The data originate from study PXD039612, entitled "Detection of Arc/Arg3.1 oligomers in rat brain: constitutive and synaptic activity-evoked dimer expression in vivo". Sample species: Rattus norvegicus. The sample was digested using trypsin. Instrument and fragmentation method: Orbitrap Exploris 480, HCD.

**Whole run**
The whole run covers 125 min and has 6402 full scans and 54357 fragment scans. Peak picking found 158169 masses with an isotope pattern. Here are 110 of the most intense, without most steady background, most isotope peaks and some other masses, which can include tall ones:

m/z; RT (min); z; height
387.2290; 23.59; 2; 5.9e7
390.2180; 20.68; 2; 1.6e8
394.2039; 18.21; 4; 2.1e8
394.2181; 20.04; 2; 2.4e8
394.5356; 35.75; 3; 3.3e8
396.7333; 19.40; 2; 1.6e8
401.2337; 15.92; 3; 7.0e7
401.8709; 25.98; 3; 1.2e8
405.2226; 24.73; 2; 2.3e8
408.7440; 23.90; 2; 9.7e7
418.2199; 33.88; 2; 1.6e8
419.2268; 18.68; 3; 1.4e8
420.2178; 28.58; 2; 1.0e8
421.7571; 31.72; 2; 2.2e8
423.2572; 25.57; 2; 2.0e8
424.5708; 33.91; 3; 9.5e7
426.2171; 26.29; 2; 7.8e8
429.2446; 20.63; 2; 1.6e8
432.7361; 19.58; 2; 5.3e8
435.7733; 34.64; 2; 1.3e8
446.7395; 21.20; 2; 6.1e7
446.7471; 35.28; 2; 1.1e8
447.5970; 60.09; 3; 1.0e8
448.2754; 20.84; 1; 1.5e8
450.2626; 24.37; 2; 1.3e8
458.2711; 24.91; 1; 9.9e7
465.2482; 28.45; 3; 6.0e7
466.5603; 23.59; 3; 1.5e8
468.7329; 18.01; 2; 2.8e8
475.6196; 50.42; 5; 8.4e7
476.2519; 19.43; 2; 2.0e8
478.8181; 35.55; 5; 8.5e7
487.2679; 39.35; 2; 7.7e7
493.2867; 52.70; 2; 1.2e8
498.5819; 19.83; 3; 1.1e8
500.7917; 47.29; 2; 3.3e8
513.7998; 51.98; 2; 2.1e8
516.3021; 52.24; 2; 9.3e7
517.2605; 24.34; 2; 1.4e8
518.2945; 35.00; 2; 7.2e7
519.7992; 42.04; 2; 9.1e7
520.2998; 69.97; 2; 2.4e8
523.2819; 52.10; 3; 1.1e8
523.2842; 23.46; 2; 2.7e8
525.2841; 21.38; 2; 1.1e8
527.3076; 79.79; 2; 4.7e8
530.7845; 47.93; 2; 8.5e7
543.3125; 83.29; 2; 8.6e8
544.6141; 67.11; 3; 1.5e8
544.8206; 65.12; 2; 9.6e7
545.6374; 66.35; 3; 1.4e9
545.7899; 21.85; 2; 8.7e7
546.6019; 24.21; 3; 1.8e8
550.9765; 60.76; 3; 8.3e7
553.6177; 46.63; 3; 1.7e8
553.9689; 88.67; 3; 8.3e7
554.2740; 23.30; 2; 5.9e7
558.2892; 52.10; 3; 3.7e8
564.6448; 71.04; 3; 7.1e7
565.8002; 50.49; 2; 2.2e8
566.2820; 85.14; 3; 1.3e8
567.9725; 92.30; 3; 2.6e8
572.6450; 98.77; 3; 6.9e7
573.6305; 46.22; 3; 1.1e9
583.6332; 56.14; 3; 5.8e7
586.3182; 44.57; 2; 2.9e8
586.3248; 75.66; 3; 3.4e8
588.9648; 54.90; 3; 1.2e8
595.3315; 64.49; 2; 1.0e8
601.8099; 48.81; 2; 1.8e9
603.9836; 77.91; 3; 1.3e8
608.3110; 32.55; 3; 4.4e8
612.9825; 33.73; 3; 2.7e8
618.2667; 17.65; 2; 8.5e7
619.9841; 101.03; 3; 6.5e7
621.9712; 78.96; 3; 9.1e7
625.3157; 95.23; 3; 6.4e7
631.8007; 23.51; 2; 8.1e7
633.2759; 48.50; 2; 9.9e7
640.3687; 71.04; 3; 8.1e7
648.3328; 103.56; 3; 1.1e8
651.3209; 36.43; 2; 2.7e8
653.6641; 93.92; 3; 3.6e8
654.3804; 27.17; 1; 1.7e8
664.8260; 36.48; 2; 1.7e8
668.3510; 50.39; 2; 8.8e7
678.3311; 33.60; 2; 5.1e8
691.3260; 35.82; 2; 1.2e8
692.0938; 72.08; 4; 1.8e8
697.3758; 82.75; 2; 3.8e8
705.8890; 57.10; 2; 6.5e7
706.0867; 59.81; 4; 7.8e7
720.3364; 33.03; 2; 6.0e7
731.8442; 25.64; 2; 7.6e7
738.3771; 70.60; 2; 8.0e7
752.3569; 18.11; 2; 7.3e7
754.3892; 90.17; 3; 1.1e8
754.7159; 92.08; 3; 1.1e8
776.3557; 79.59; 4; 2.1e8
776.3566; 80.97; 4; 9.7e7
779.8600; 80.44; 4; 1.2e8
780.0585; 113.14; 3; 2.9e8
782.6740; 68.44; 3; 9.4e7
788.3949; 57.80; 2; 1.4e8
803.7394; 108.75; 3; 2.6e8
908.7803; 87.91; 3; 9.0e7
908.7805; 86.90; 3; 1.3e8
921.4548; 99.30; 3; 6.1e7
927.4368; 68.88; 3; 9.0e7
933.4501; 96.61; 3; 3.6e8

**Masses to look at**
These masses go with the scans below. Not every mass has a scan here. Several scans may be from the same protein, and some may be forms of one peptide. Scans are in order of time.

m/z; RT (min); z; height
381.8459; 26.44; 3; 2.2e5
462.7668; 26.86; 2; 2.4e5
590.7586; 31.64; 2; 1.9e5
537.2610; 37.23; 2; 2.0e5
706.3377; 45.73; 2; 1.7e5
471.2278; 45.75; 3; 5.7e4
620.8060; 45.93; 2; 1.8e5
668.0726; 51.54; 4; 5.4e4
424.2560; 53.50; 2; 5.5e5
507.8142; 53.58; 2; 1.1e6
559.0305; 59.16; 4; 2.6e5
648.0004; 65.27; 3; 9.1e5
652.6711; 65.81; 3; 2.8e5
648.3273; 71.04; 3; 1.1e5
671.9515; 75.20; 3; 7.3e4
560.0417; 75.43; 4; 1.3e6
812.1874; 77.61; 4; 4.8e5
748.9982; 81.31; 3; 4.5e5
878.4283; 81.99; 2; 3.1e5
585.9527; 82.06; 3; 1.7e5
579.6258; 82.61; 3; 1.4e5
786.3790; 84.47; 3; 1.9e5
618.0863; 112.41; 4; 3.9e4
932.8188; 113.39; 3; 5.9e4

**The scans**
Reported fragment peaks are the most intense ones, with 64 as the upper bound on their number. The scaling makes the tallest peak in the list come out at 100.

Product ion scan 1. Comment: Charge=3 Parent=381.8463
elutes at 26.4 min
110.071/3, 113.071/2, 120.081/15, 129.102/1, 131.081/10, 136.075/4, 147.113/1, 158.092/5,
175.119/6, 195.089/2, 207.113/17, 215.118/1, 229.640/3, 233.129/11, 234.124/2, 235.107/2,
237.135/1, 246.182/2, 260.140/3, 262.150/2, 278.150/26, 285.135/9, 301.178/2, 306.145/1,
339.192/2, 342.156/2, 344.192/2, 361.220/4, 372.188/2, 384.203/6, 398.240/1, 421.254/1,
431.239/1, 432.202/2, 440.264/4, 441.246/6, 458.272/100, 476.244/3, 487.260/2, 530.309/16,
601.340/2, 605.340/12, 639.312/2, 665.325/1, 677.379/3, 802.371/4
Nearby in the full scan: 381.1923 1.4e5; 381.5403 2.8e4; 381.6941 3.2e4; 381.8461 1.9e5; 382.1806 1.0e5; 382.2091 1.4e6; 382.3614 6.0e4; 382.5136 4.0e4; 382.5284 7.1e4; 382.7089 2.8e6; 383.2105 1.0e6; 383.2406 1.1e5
Ranked matches: {"FGHYYDVSR": 0.99}
Peak identities:
imm(H) 110.071
imm(F) 120.081
imm(Y) 136.075
y1-17 158.092
y1 175.119
y2 262.150
b3 342.156
y3-17 344.192
y3 361.220
y4 476.244
y5 639.312
y6 802.371

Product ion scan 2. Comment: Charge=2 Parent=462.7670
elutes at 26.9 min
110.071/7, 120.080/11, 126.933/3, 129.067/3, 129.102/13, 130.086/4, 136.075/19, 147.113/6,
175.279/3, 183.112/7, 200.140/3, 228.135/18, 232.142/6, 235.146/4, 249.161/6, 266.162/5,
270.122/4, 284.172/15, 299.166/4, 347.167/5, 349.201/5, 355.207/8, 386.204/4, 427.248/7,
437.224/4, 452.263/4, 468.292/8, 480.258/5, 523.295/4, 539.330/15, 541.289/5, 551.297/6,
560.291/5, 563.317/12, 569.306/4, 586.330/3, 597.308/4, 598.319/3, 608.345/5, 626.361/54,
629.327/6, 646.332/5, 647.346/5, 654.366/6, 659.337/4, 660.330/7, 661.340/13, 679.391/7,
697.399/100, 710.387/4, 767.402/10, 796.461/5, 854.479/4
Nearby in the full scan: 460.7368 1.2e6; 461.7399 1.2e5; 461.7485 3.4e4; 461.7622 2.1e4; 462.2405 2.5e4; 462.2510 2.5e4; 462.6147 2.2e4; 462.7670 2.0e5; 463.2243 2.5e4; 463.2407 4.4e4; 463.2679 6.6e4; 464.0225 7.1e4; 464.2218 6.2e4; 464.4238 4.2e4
Ranked matches: {"AGVASALAHK": 0.99}
Peak identities:
imm(H) 110.071
b2 129.067
y1-18 129.102
y1-17 130.086
y1 147.113
a3 200.140
b3 228.135
y2-18 266.162
y2 284.172
b4 299.166
y7^2 349.201
y3 355.207
b5 386.204
y9^2 427.248
y4 468.292
y5 539.330
y6-18 608.345
y6 626.361
y7-18 679.391
y7 697.399
y8 796.461

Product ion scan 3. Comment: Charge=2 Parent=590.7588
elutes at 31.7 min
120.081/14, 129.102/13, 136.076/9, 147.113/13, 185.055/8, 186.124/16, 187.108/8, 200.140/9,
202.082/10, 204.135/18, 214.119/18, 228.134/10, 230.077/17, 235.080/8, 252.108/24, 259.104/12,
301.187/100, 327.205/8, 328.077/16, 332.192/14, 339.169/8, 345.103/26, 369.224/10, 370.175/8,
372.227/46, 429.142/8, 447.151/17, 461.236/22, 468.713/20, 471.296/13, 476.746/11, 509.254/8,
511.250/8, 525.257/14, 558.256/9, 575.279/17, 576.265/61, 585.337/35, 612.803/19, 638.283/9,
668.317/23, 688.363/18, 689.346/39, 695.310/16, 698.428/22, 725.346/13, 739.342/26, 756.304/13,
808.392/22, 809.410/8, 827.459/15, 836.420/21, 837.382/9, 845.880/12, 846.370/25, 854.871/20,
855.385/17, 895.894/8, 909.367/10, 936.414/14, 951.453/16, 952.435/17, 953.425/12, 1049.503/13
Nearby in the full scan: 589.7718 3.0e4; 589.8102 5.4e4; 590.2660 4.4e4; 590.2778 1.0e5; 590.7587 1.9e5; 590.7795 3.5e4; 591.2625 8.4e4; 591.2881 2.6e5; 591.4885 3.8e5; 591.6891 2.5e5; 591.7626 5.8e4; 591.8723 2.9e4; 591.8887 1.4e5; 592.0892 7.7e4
Ranked matches: {"DNDLYSDGPGK": 0.60}
Peak identities:
y1-18 129.102
imm(Y) 136.076
y1 147.113
y2-18 186.124
y2-17 187.108
a2 202.082
y2 204.135
b2 230.077
y3 301.187
b3-17 328.077
b3 345.103
y8 836.420
y9 951.453

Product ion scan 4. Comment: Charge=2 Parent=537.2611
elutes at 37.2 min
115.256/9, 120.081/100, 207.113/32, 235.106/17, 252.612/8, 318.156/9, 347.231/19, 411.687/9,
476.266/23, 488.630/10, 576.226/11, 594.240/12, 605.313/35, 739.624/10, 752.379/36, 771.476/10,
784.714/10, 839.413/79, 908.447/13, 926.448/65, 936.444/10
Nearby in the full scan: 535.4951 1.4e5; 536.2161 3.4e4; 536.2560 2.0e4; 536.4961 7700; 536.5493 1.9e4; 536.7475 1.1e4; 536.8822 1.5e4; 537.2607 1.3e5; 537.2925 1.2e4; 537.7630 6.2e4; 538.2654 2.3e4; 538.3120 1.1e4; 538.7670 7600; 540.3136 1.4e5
Ranked matches: {"FSSFEETVK": 0.99}
Peak identities:
imm(F) 120.081
a2 207.113
b2 235.106
y3 347.231
y4 476.266
y5 605.313
y6 752.379
y7 839.413
y8-18 908.447
y8 926.448

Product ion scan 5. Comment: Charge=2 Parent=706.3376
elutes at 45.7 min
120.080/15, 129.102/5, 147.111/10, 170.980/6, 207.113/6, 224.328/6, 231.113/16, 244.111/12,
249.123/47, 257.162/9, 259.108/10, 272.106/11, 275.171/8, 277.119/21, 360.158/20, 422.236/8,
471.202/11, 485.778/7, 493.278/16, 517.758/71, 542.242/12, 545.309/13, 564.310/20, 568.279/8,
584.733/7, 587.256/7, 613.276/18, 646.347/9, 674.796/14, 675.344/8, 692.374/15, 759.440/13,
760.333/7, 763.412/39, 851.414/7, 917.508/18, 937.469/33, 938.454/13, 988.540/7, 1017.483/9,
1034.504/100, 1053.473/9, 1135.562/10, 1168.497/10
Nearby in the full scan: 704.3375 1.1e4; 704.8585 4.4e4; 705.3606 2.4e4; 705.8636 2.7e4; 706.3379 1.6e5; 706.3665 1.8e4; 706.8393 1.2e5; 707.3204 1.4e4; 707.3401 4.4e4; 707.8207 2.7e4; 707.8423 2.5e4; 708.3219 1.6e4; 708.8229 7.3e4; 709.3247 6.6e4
Ranked matches: {"EFTPC(pam)AQAAFQK": 0.90}
Peak identities:
imm(F) 120.080
y1-18 129.102
y1 147.111
int(PC(pam)-28) 244.111
a2 249.123
y2-18 257.162
b2-18 259.108
int(PC(pam)) 272.106
y2 275.171
b2 277.119
b3-18 360.158
y3 422.236
int(PC(pam)AQ) 471.202
y4 493.278
y9^2 517.758
int(PC(pam)AQA) 542.242
y5 564.310
y10^2 568.279
int(PC(pam)AQAA) 613.276
y6-17 675.344
y6 692.374
y7 763.412
y8 937.469
y9-17 1017.483
y9 1034.504
y10 1135.562

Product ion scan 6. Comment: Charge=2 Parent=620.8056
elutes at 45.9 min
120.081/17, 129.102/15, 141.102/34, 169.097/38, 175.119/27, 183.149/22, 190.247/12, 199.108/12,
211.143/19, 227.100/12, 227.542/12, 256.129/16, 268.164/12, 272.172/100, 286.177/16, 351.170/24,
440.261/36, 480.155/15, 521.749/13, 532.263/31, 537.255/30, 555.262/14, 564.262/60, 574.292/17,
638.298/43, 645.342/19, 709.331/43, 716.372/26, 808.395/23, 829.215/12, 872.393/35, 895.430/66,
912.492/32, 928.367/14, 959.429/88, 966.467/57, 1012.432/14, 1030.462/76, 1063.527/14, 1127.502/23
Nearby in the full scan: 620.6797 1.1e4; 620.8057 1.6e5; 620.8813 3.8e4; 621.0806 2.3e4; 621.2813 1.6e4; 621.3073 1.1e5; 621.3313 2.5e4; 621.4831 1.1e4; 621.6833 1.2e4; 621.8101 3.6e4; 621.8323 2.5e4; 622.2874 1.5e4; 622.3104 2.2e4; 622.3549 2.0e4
Ranked matches: {"LPASYATWM(ox)GK": 0.99}
Peak identities:
y1-18 129.102
int(PA-28) 141.102
int(PA) 169.097
a2 183.149
b2 211.143
int(PAS) 256.129
y3 351.170
y10-64^2 532.263
y4 537.255
y10-18^2 555.262
y10^2 564.262
y5 638.298
y6 709.331
y7-64 808.395
y7 872.393
y8-64 895.430
y8 959.429
y9-64 966.467
y9 1030.462
y10 1127.502

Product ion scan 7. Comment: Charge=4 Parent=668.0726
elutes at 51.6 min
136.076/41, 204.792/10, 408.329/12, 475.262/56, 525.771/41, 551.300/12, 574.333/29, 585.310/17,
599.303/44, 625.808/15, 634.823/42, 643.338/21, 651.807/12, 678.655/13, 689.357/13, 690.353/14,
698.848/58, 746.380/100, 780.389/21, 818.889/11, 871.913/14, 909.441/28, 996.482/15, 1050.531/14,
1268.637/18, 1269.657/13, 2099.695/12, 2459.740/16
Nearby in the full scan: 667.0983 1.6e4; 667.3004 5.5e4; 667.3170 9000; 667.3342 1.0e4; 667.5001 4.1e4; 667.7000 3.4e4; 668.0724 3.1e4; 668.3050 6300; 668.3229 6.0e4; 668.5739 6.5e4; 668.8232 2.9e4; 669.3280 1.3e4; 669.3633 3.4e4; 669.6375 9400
Ranked matches: {"SGLHRPVSTDFAQYNSYGDVSGGVR": 0.99}
Peak identities:
imm(Y) 136.076
y5 475.262
b10^2 525.771
b5 551.300
y6 574.333
b11^2 599.303
b12^2 634.823
y7 689.357
b13^2 698.848
y8 746.380
b14^2 780.389
b16-18^2 871.913
y9 909.441
y10 996.482
b10 1050.531
b12 1268.637

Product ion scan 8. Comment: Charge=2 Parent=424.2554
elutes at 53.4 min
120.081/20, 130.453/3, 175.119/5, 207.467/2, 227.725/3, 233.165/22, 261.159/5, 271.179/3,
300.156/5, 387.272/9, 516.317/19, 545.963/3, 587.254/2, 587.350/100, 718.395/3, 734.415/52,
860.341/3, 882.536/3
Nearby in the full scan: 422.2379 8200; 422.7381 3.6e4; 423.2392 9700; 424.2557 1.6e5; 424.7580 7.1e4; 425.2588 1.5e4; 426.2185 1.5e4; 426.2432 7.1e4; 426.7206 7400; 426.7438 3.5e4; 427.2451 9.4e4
Ranked matches: {"LFLVNNK": 0.60}
Peak identities:
imm(F) 120.081
a2 233.165
b2 261.159
b5 587.350
y6 734.415

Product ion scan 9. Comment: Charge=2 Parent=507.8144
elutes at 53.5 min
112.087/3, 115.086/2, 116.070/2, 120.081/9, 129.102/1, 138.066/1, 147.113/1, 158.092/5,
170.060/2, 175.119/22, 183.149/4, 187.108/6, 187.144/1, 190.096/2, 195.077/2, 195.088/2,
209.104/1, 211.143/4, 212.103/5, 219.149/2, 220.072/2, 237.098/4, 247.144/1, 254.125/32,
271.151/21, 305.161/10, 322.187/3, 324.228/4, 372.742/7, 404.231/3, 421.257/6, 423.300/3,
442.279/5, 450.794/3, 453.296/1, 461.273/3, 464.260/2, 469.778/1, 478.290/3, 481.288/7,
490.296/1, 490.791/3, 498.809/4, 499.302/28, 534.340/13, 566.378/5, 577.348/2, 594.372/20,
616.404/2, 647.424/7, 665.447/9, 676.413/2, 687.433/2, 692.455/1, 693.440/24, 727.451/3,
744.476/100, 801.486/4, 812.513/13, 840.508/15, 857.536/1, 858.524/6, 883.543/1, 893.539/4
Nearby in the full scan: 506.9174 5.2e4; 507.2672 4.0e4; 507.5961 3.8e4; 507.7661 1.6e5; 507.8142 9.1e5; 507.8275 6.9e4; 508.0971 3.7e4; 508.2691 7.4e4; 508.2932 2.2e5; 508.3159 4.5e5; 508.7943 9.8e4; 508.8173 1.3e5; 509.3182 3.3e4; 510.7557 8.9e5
Ranked matches: {"RPVQLVFR": 0.40, "RPVLQVFR": 0.30}
Peak identities under the best match:
imm(R-17) 112.087
imm(F) 120.081
y1-17 158.092
y1 175.119
y2-17 305.161
y2 322.187
y3-17 404.231
y3 421.257
a4 453.296
b4-17 464.260
b4 481.288
precursor-18^2 498.809
precursor-17^2 499.302
y4 534.340
a5 566.378
b5-17 577.348
b5 594.372
a6 665.447
b6-17 676.413
b6 693.440
a7 812.513
b7 840.508
y7 858.524

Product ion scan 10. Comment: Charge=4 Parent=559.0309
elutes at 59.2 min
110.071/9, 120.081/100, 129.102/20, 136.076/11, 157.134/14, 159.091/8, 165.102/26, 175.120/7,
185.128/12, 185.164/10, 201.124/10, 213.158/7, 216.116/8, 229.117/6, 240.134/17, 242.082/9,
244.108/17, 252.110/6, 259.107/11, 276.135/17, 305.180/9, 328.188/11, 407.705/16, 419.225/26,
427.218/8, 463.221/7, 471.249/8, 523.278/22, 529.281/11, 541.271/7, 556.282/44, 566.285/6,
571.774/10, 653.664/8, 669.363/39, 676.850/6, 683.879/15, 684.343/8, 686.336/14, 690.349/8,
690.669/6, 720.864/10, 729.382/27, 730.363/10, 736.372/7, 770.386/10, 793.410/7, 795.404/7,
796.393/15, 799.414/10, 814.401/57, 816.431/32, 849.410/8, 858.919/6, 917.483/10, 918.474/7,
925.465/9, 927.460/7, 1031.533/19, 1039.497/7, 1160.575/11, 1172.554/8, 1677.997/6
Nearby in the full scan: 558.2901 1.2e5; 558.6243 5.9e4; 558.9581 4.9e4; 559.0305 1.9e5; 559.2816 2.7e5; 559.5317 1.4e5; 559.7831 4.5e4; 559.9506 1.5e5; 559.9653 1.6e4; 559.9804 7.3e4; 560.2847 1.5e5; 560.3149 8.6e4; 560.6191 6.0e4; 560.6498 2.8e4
Ranked matches: {"FQGWEKPSLENTFIHNTGK": 0.99}
Peak identities:
imm(H) 110.071
imm(F) 120.081
y1-18 129.102
imm(W) 159.091
int(SL) 201.124
int(GW) 244.108
int(HN) 252.110
b2-17 259.107
b2 276.135
y3 305.180
y4 419.225
int(PSLE) 427.218
y14^3 529.281
y5 556.282
y10-18^2 571.774
y6 669.363
y13-17^2 720.864
y13^2 729.382
y14^2 793.410
y7-17 799.414
y7 816.431
y8 917.483
y9 1031.533
y10 1160.575

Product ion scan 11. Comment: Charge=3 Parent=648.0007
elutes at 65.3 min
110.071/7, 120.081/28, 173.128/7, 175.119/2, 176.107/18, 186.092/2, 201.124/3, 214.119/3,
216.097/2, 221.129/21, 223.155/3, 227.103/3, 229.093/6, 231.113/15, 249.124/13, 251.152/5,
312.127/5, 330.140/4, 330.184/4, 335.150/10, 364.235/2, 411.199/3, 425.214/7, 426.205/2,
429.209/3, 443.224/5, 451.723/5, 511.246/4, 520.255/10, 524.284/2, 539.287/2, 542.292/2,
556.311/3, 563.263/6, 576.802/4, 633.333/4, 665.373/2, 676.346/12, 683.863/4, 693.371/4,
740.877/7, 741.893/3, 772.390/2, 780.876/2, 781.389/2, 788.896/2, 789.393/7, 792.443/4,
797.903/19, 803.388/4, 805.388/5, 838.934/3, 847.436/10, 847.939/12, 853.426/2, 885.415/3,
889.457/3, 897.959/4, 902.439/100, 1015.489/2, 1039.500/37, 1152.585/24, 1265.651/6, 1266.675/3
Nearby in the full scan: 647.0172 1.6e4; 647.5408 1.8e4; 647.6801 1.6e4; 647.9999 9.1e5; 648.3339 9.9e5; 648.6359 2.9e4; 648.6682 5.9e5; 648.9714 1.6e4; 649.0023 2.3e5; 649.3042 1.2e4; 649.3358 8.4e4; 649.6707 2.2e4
Ranked matches: {"FTVNNTILHPEIVEC(cam)R": 0.99}
Peak identities:
imm(H) 110.071
imm(F) 120.081
int(TV-28) 173.128
y1 175.119
int(TV) 201.124
int(VN) 214.119
int(NT) 216.097
a2 221.129
int(LH-28) 223.155
int(PE) 227.103
int(NN) 229.093
b2-18 231.113
b2 249.124
int(LH) 251.152
int(NNT) 330.140
b3-18 330.184
y2 335.150
int(ILH) 364.235
int(TVNN) 429.209
int(NNTI) 443.224
y7^2 451.723
y8-18^2 511.246
y8^2 520.255
y4 563.263
y9^2 576.802
y10^2 633.333
y5 676.346
y11^2 683.863
y12^2 740.877
b7-18 772.390
y13-18^2 788.896
y13-17^2 789.393
y13^2 797.903
y6 805.388
y14-17^2 838.934
y14^2 847.436
y14^2 13C 847.939
y7-17 885.415
y15-17^2 889.457
y15^2 897.959
y7 902.439
y8 1039.500
y9 1152.585

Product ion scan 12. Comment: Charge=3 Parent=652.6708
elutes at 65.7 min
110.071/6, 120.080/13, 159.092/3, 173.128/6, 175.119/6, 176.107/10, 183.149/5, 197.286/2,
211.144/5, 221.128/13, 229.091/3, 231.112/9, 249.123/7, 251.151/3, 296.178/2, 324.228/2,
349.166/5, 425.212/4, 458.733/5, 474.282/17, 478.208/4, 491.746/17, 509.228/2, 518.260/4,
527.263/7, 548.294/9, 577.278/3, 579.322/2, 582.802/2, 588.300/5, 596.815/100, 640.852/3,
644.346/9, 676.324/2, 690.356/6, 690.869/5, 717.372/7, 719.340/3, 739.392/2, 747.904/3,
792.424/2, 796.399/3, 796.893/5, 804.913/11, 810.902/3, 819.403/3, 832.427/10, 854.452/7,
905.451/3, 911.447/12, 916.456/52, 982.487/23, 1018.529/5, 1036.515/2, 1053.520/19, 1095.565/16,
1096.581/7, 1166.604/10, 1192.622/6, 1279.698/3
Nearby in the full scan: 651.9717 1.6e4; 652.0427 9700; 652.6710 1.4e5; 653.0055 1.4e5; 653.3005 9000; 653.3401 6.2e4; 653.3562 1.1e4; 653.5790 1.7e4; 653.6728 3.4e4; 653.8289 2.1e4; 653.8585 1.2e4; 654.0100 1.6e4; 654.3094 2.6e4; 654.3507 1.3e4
Relative to scan 11, the neutral mass is about 14.01 Da heavier. Shared peaks include scan 11's b2 and y1. Moved by the same mass: scan 11's y2 to 349.166, y4 to 577.278, y5 to 690.356, y6 to 819.403, y7 to 916.456.
Ranked matches: {"FTVNNTILHPEIVEC(pam)R": 0.90}
Peak identities:
imm(H) 110.071
imm(F) 120.080
y1 175.119
a2 221.128
b2-18 231.112
b2 249.123
y2 349.166
y7^2 458.733
y3 478.208
y8-18^2 518.260
y8^2 527.263
y4 577.278
y5 690.356
y11^2 690.869
y12^2 747.904
y13-17^2 796.399
y13-17^2 13C 796.893
y13^2 804.913
y6 819.403
y14^2 854.452
y7 916.456
y8 1053.520
y9 1166.604
y10 1279.698

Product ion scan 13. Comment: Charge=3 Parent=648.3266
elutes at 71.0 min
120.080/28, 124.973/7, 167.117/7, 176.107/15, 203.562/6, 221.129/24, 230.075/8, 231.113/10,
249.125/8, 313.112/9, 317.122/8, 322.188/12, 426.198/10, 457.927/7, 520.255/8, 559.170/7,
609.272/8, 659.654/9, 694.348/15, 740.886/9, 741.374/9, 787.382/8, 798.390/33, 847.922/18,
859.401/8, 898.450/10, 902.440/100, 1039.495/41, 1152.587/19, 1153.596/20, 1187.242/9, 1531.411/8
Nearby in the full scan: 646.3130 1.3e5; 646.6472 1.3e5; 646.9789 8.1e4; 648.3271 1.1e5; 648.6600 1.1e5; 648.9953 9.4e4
Ranked matches: {"FTVNN(deam)TILHPEIVEC(cam)R": 0.50, "FTVN(deam)NTILHPEIVEC(cam)R": 0.40}
Peak identities under the best match:
imm(F) 120.080
a2 221.129
int(NN(deam)) 230.075
b2-18 231.113
b2 249.125
y8^2 520.255
y12^2 741.374
y6-18 787.382
y13^2 798.390
y14^2 847.922
y15^2 898.450
y7 902.440
y8 1039.495
y9 1152.587
y9 13C 1153.596

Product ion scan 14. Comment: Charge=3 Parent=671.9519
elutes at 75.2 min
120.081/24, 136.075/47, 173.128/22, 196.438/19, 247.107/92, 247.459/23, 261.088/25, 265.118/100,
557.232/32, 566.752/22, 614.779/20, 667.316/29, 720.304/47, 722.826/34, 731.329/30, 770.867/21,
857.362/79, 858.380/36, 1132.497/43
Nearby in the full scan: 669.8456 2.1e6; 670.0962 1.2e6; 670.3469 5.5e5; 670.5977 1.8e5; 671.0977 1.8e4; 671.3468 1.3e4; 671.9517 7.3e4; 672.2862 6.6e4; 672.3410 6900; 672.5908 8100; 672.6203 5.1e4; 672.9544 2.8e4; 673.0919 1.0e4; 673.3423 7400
Ranked matches: {"EYEMESLFQHYC(cam)YSK": 0.90}
Peak identities:
imm(F) 120.081
imm(Y) 136.075
a2 265.118
y4 557.232
y8^2 566.752
y9-17^2 614.779
y5 720.304
y11-17^2 722.826
y11^2 731.329
y6 857.362
y8 1132.497

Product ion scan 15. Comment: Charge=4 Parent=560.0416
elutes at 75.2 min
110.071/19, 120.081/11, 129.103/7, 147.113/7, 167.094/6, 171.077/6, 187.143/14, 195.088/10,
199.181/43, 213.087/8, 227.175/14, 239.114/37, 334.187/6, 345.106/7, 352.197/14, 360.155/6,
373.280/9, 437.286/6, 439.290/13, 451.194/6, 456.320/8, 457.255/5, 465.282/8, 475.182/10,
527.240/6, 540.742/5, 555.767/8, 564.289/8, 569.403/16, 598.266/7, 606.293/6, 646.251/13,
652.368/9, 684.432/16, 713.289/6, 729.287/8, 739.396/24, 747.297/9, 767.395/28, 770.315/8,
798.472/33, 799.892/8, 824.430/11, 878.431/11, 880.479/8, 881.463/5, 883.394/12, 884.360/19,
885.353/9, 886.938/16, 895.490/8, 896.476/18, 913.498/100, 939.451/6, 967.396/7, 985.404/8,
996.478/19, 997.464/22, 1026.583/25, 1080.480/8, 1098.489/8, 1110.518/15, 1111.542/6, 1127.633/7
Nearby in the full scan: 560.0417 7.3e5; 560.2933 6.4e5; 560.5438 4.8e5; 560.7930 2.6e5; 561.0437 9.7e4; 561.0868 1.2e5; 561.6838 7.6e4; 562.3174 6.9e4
Ranked matches: unassigned

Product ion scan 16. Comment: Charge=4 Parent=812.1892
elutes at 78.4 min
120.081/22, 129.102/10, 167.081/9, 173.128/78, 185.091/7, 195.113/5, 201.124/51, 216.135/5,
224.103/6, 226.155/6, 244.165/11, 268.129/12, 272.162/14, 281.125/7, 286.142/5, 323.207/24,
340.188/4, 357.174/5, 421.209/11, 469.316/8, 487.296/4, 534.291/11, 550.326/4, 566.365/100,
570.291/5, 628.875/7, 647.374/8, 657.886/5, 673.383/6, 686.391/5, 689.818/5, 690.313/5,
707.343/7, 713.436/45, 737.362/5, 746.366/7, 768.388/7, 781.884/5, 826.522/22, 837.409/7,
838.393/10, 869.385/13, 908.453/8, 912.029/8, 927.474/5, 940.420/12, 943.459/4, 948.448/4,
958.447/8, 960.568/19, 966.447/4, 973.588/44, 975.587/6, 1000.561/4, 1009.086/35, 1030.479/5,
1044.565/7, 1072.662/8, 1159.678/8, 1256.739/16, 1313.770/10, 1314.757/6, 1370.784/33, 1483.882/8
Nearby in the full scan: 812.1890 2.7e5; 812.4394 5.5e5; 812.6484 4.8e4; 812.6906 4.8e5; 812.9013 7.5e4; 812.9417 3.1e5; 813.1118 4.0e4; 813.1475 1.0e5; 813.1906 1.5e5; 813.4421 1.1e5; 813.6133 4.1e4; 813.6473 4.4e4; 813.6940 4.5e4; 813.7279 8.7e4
Ranked matches: no peptide assigned

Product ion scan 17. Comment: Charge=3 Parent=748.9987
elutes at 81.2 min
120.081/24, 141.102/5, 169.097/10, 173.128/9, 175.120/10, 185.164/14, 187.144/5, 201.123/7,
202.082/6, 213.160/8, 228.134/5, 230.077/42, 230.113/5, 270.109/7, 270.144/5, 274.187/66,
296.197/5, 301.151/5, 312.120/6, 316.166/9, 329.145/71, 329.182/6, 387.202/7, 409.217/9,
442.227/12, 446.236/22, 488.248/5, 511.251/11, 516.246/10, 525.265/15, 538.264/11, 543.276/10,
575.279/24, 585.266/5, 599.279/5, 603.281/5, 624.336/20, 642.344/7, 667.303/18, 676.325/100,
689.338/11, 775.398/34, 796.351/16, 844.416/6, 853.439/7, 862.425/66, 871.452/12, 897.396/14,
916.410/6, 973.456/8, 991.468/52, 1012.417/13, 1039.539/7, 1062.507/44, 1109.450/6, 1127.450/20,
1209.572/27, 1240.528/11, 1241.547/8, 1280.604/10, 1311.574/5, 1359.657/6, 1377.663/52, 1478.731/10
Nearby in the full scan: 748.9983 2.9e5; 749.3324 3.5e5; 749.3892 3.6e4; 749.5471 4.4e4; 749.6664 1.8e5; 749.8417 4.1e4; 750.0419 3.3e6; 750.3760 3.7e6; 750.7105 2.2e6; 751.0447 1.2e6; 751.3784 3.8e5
Ranked matches: {"VIDFDENTALDDTEEESFR": 0.99}
Peak identities:
imm(F) 120.081
y1 175.120
a2 185.164
b2 213.160
y3 409.217
y4 538.264
y5 667.303
y6 796.351
y7 897.396
b8-18 916.410
y8 1012.417
y9-18 1109.450
y9 1127.450
y10 1240.528
y11 1311.574

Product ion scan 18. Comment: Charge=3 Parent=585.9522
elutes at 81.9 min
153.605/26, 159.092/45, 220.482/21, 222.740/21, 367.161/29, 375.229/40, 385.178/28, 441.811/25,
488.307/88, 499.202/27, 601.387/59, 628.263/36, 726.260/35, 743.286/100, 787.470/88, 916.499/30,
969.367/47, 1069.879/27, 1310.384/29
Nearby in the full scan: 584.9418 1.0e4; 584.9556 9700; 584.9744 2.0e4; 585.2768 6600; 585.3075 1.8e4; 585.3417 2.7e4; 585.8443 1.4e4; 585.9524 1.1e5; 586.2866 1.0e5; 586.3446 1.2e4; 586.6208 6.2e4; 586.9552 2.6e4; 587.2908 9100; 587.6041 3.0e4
Ranked matches: {"DPTANEDPEWILVEK": 0.99}
Peak identities:
imm(W) 159.092
b4-18 367.161
y3 375.229
b4 385.178
y4 488.307
y5 601.387
b6 628.263
b7-17 726.260
b7 743.286
y6 787.470
y7 916.499
b9 969.367

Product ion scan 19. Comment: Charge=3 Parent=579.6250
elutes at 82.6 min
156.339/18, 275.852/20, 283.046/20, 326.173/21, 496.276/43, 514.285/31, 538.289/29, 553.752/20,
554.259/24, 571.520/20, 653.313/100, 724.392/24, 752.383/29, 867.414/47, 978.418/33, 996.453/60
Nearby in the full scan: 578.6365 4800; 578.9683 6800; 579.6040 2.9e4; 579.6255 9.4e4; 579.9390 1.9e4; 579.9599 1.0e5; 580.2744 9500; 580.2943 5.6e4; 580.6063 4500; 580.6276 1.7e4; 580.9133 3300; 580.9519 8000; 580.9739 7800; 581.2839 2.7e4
Ranked matches: {"ETLLGVQEDVDEYVK": 0.90}
Peak identities:
b3-18 326.173
b5-18 496.276
b5 514.285
y4 538.289
y9-18^2 553.752
y5 653.313
b7-17 724.392
y6 752.383
y7 867.414
y8 996.453

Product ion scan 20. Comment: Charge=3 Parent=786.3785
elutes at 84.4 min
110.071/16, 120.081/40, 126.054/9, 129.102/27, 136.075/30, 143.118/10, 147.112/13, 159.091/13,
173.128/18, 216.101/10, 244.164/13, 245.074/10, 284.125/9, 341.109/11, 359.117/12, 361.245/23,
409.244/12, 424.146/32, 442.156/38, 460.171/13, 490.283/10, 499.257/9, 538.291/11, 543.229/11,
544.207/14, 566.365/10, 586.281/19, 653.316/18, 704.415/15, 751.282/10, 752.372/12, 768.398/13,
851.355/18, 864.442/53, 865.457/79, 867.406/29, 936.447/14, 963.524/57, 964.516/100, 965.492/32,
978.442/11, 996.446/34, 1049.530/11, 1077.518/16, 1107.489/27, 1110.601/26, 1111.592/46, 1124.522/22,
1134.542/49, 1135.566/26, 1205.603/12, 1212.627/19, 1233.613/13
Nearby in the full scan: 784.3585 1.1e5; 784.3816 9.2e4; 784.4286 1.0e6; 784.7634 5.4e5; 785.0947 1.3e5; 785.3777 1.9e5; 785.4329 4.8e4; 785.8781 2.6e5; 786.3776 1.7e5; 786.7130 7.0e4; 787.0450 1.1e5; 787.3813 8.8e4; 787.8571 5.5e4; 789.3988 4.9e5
Relative to scan 19, this peptide measures about 620.26 Da heavier. The peaks in common include scan 19's y4, y5, y6, y7 and y8. Shifted by that mass: scan 19's b5 to 1134.542 (b10 here).
Ranked matches: {"ADYDRETLLGVQEDVDEYVK": 0.99}
Peak identities:
y1-18 129.102
imm(Y) 136.075
y1 147.112
y3 409.244
y4 538.291
y5 653.316
y6 752.372
b7 851.355
y7 867.406
y8-18 978.442
y8 996.446
a9 1049.530
b9 1077.518
y9-17 1107.489
y9 1124.522
b10 1134.542
b11 1233.613

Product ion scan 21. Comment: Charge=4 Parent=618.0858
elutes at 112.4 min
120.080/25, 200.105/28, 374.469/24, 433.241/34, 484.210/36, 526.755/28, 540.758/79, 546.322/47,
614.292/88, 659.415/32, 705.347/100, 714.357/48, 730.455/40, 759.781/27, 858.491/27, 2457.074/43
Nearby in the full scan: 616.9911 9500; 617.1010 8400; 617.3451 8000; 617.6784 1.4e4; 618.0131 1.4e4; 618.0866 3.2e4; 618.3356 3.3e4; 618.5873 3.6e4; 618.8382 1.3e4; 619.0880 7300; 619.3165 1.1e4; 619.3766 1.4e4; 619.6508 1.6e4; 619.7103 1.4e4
Ranked matches: {"RDGADIHSDLFISIAQAILGGTAK": 0.90}
Peak identities:
imm(F) 120.080
int(AQ) 200.105
y5 433.241
b9^2 484.210
b10^2 540.758
y6 546.322
b11^2 614.292
y7 659.415
b13-18^2 705.347
b13^2 714.357
y8 730.455
y9 858.491

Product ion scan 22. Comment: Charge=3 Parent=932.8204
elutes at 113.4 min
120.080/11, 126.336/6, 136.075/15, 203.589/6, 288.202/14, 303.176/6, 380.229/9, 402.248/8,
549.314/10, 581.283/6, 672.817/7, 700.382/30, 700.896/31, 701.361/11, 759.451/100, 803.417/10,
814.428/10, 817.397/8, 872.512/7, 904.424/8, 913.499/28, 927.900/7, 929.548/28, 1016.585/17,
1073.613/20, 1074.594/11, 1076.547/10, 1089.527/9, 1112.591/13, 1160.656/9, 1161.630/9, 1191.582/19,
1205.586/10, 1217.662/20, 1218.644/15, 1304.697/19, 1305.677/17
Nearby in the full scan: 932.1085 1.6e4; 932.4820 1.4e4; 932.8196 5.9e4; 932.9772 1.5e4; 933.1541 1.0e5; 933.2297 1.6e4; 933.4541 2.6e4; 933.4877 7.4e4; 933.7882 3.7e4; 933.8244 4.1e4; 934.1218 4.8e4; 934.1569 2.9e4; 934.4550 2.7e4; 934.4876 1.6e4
Ranked matches: {"DKTLQDLVYDLSTSGSGSGLPLFVQR": 0.99}
Peak identities:
imm(F) 120.080
imm(Y) 136.075
y2 303.176
y6^2 380.229
y3 402.248
y4 549.314
y6 759.451
b7 814.428
b8 913.499
y8 929.548
y9 1016.585
y10 1073.613
b9 1076.547
y11 1160.656
b10 1191.582
y12 1217.662

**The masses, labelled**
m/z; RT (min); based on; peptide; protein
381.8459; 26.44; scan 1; FGHYYDVSR; Elp4
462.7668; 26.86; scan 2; AGVASALAHK; Hbb (or a close relative)
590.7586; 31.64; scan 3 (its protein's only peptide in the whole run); DNDLYSDGPGK (uncertain); Insyn2b, if the peptide is right (rests on one peptide)
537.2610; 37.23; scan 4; FSSFEETVK; Ptprz1
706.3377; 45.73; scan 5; EFTPC(pam)AQAAFQK; Hbb (or a close relative)
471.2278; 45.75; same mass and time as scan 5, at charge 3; EFTPC(pam)AQAAFQK; Hbb (or a close relative)
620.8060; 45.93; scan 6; LPASYATWM(ox)GK; Pepd
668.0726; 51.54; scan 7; SGLHRPVSTDFAQYNSYGDVSGGVR; Ablim1
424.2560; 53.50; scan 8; LFLVNNK (uncertain); Ppp1r7, if the peptide is right
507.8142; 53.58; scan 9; RPVQLVFR (only a guess); -
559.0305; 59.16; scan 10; FQGWEKPSLENTFIHNTGK; Ptprz1
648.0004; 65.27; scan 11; FTVNNTILHPEIVEC(cam)R; Pepd
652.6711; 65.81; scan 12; FTVNNTILHPEIVEC(pam)R; Pepd
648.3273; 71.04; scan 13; FTVNN(deam)TILHPEIVEC(cam)R (site uncertain); Pepd
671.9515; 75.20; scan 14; EYEMESLFQHYC(cam)YSK; Pepd
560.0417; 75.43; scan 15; no label; -
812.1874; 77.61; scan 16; no label; -
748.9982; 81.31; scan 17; VIDFDENTALDDTEEESFR; Rcn2
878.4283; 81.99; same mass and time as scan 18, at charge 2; DPTANEDPEWILVEK; Rcn2
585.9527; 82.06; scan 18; DPTANEDPEWILVEK; Rcn2
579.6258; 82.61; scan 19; ETLLGVQEDVDEYVK; Rcn2
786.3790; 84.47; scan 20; ADYDRETLLGVQEDVDEYVK; Rcn2
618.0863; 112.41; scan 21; RDGADIHSDLFISIAQAILGGTAK; Dnaja3
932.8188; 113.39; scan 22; DKTLQDLVYDLSTSGSGSGLPLFVQR; Acvr1b

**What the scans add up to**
- Scans 2 and 5: 2 peptides of Hemoglobin subunit beta-1 (Hbb, P02091). These scans cover residues 122-133 and 136-145 of its 147 residues. Each could also come from a close relative.
- Scans 4 and 10: 2 peptides of Receptor-type tyrosine-protein phosphatase zeta (Ptprz1, Q62656). These scans cover residues 82-100 and 163-171 of its 2316 residues.
- Scans 6, 11, 12, 13 and 14: 3 peptides of Xaa-Pro dipeptidase (Pepd, Q5I0D7). These scans cover residues 100-110, 169-184 and 219-233 of its 492 residues.
- Scans 17, 18, 19 and 20: 4 peptides of Reticulocalbin-2 (Rcn2, Q62703). These scans cover residues 40-59, 133-151 and 221-235 of its 320 residues.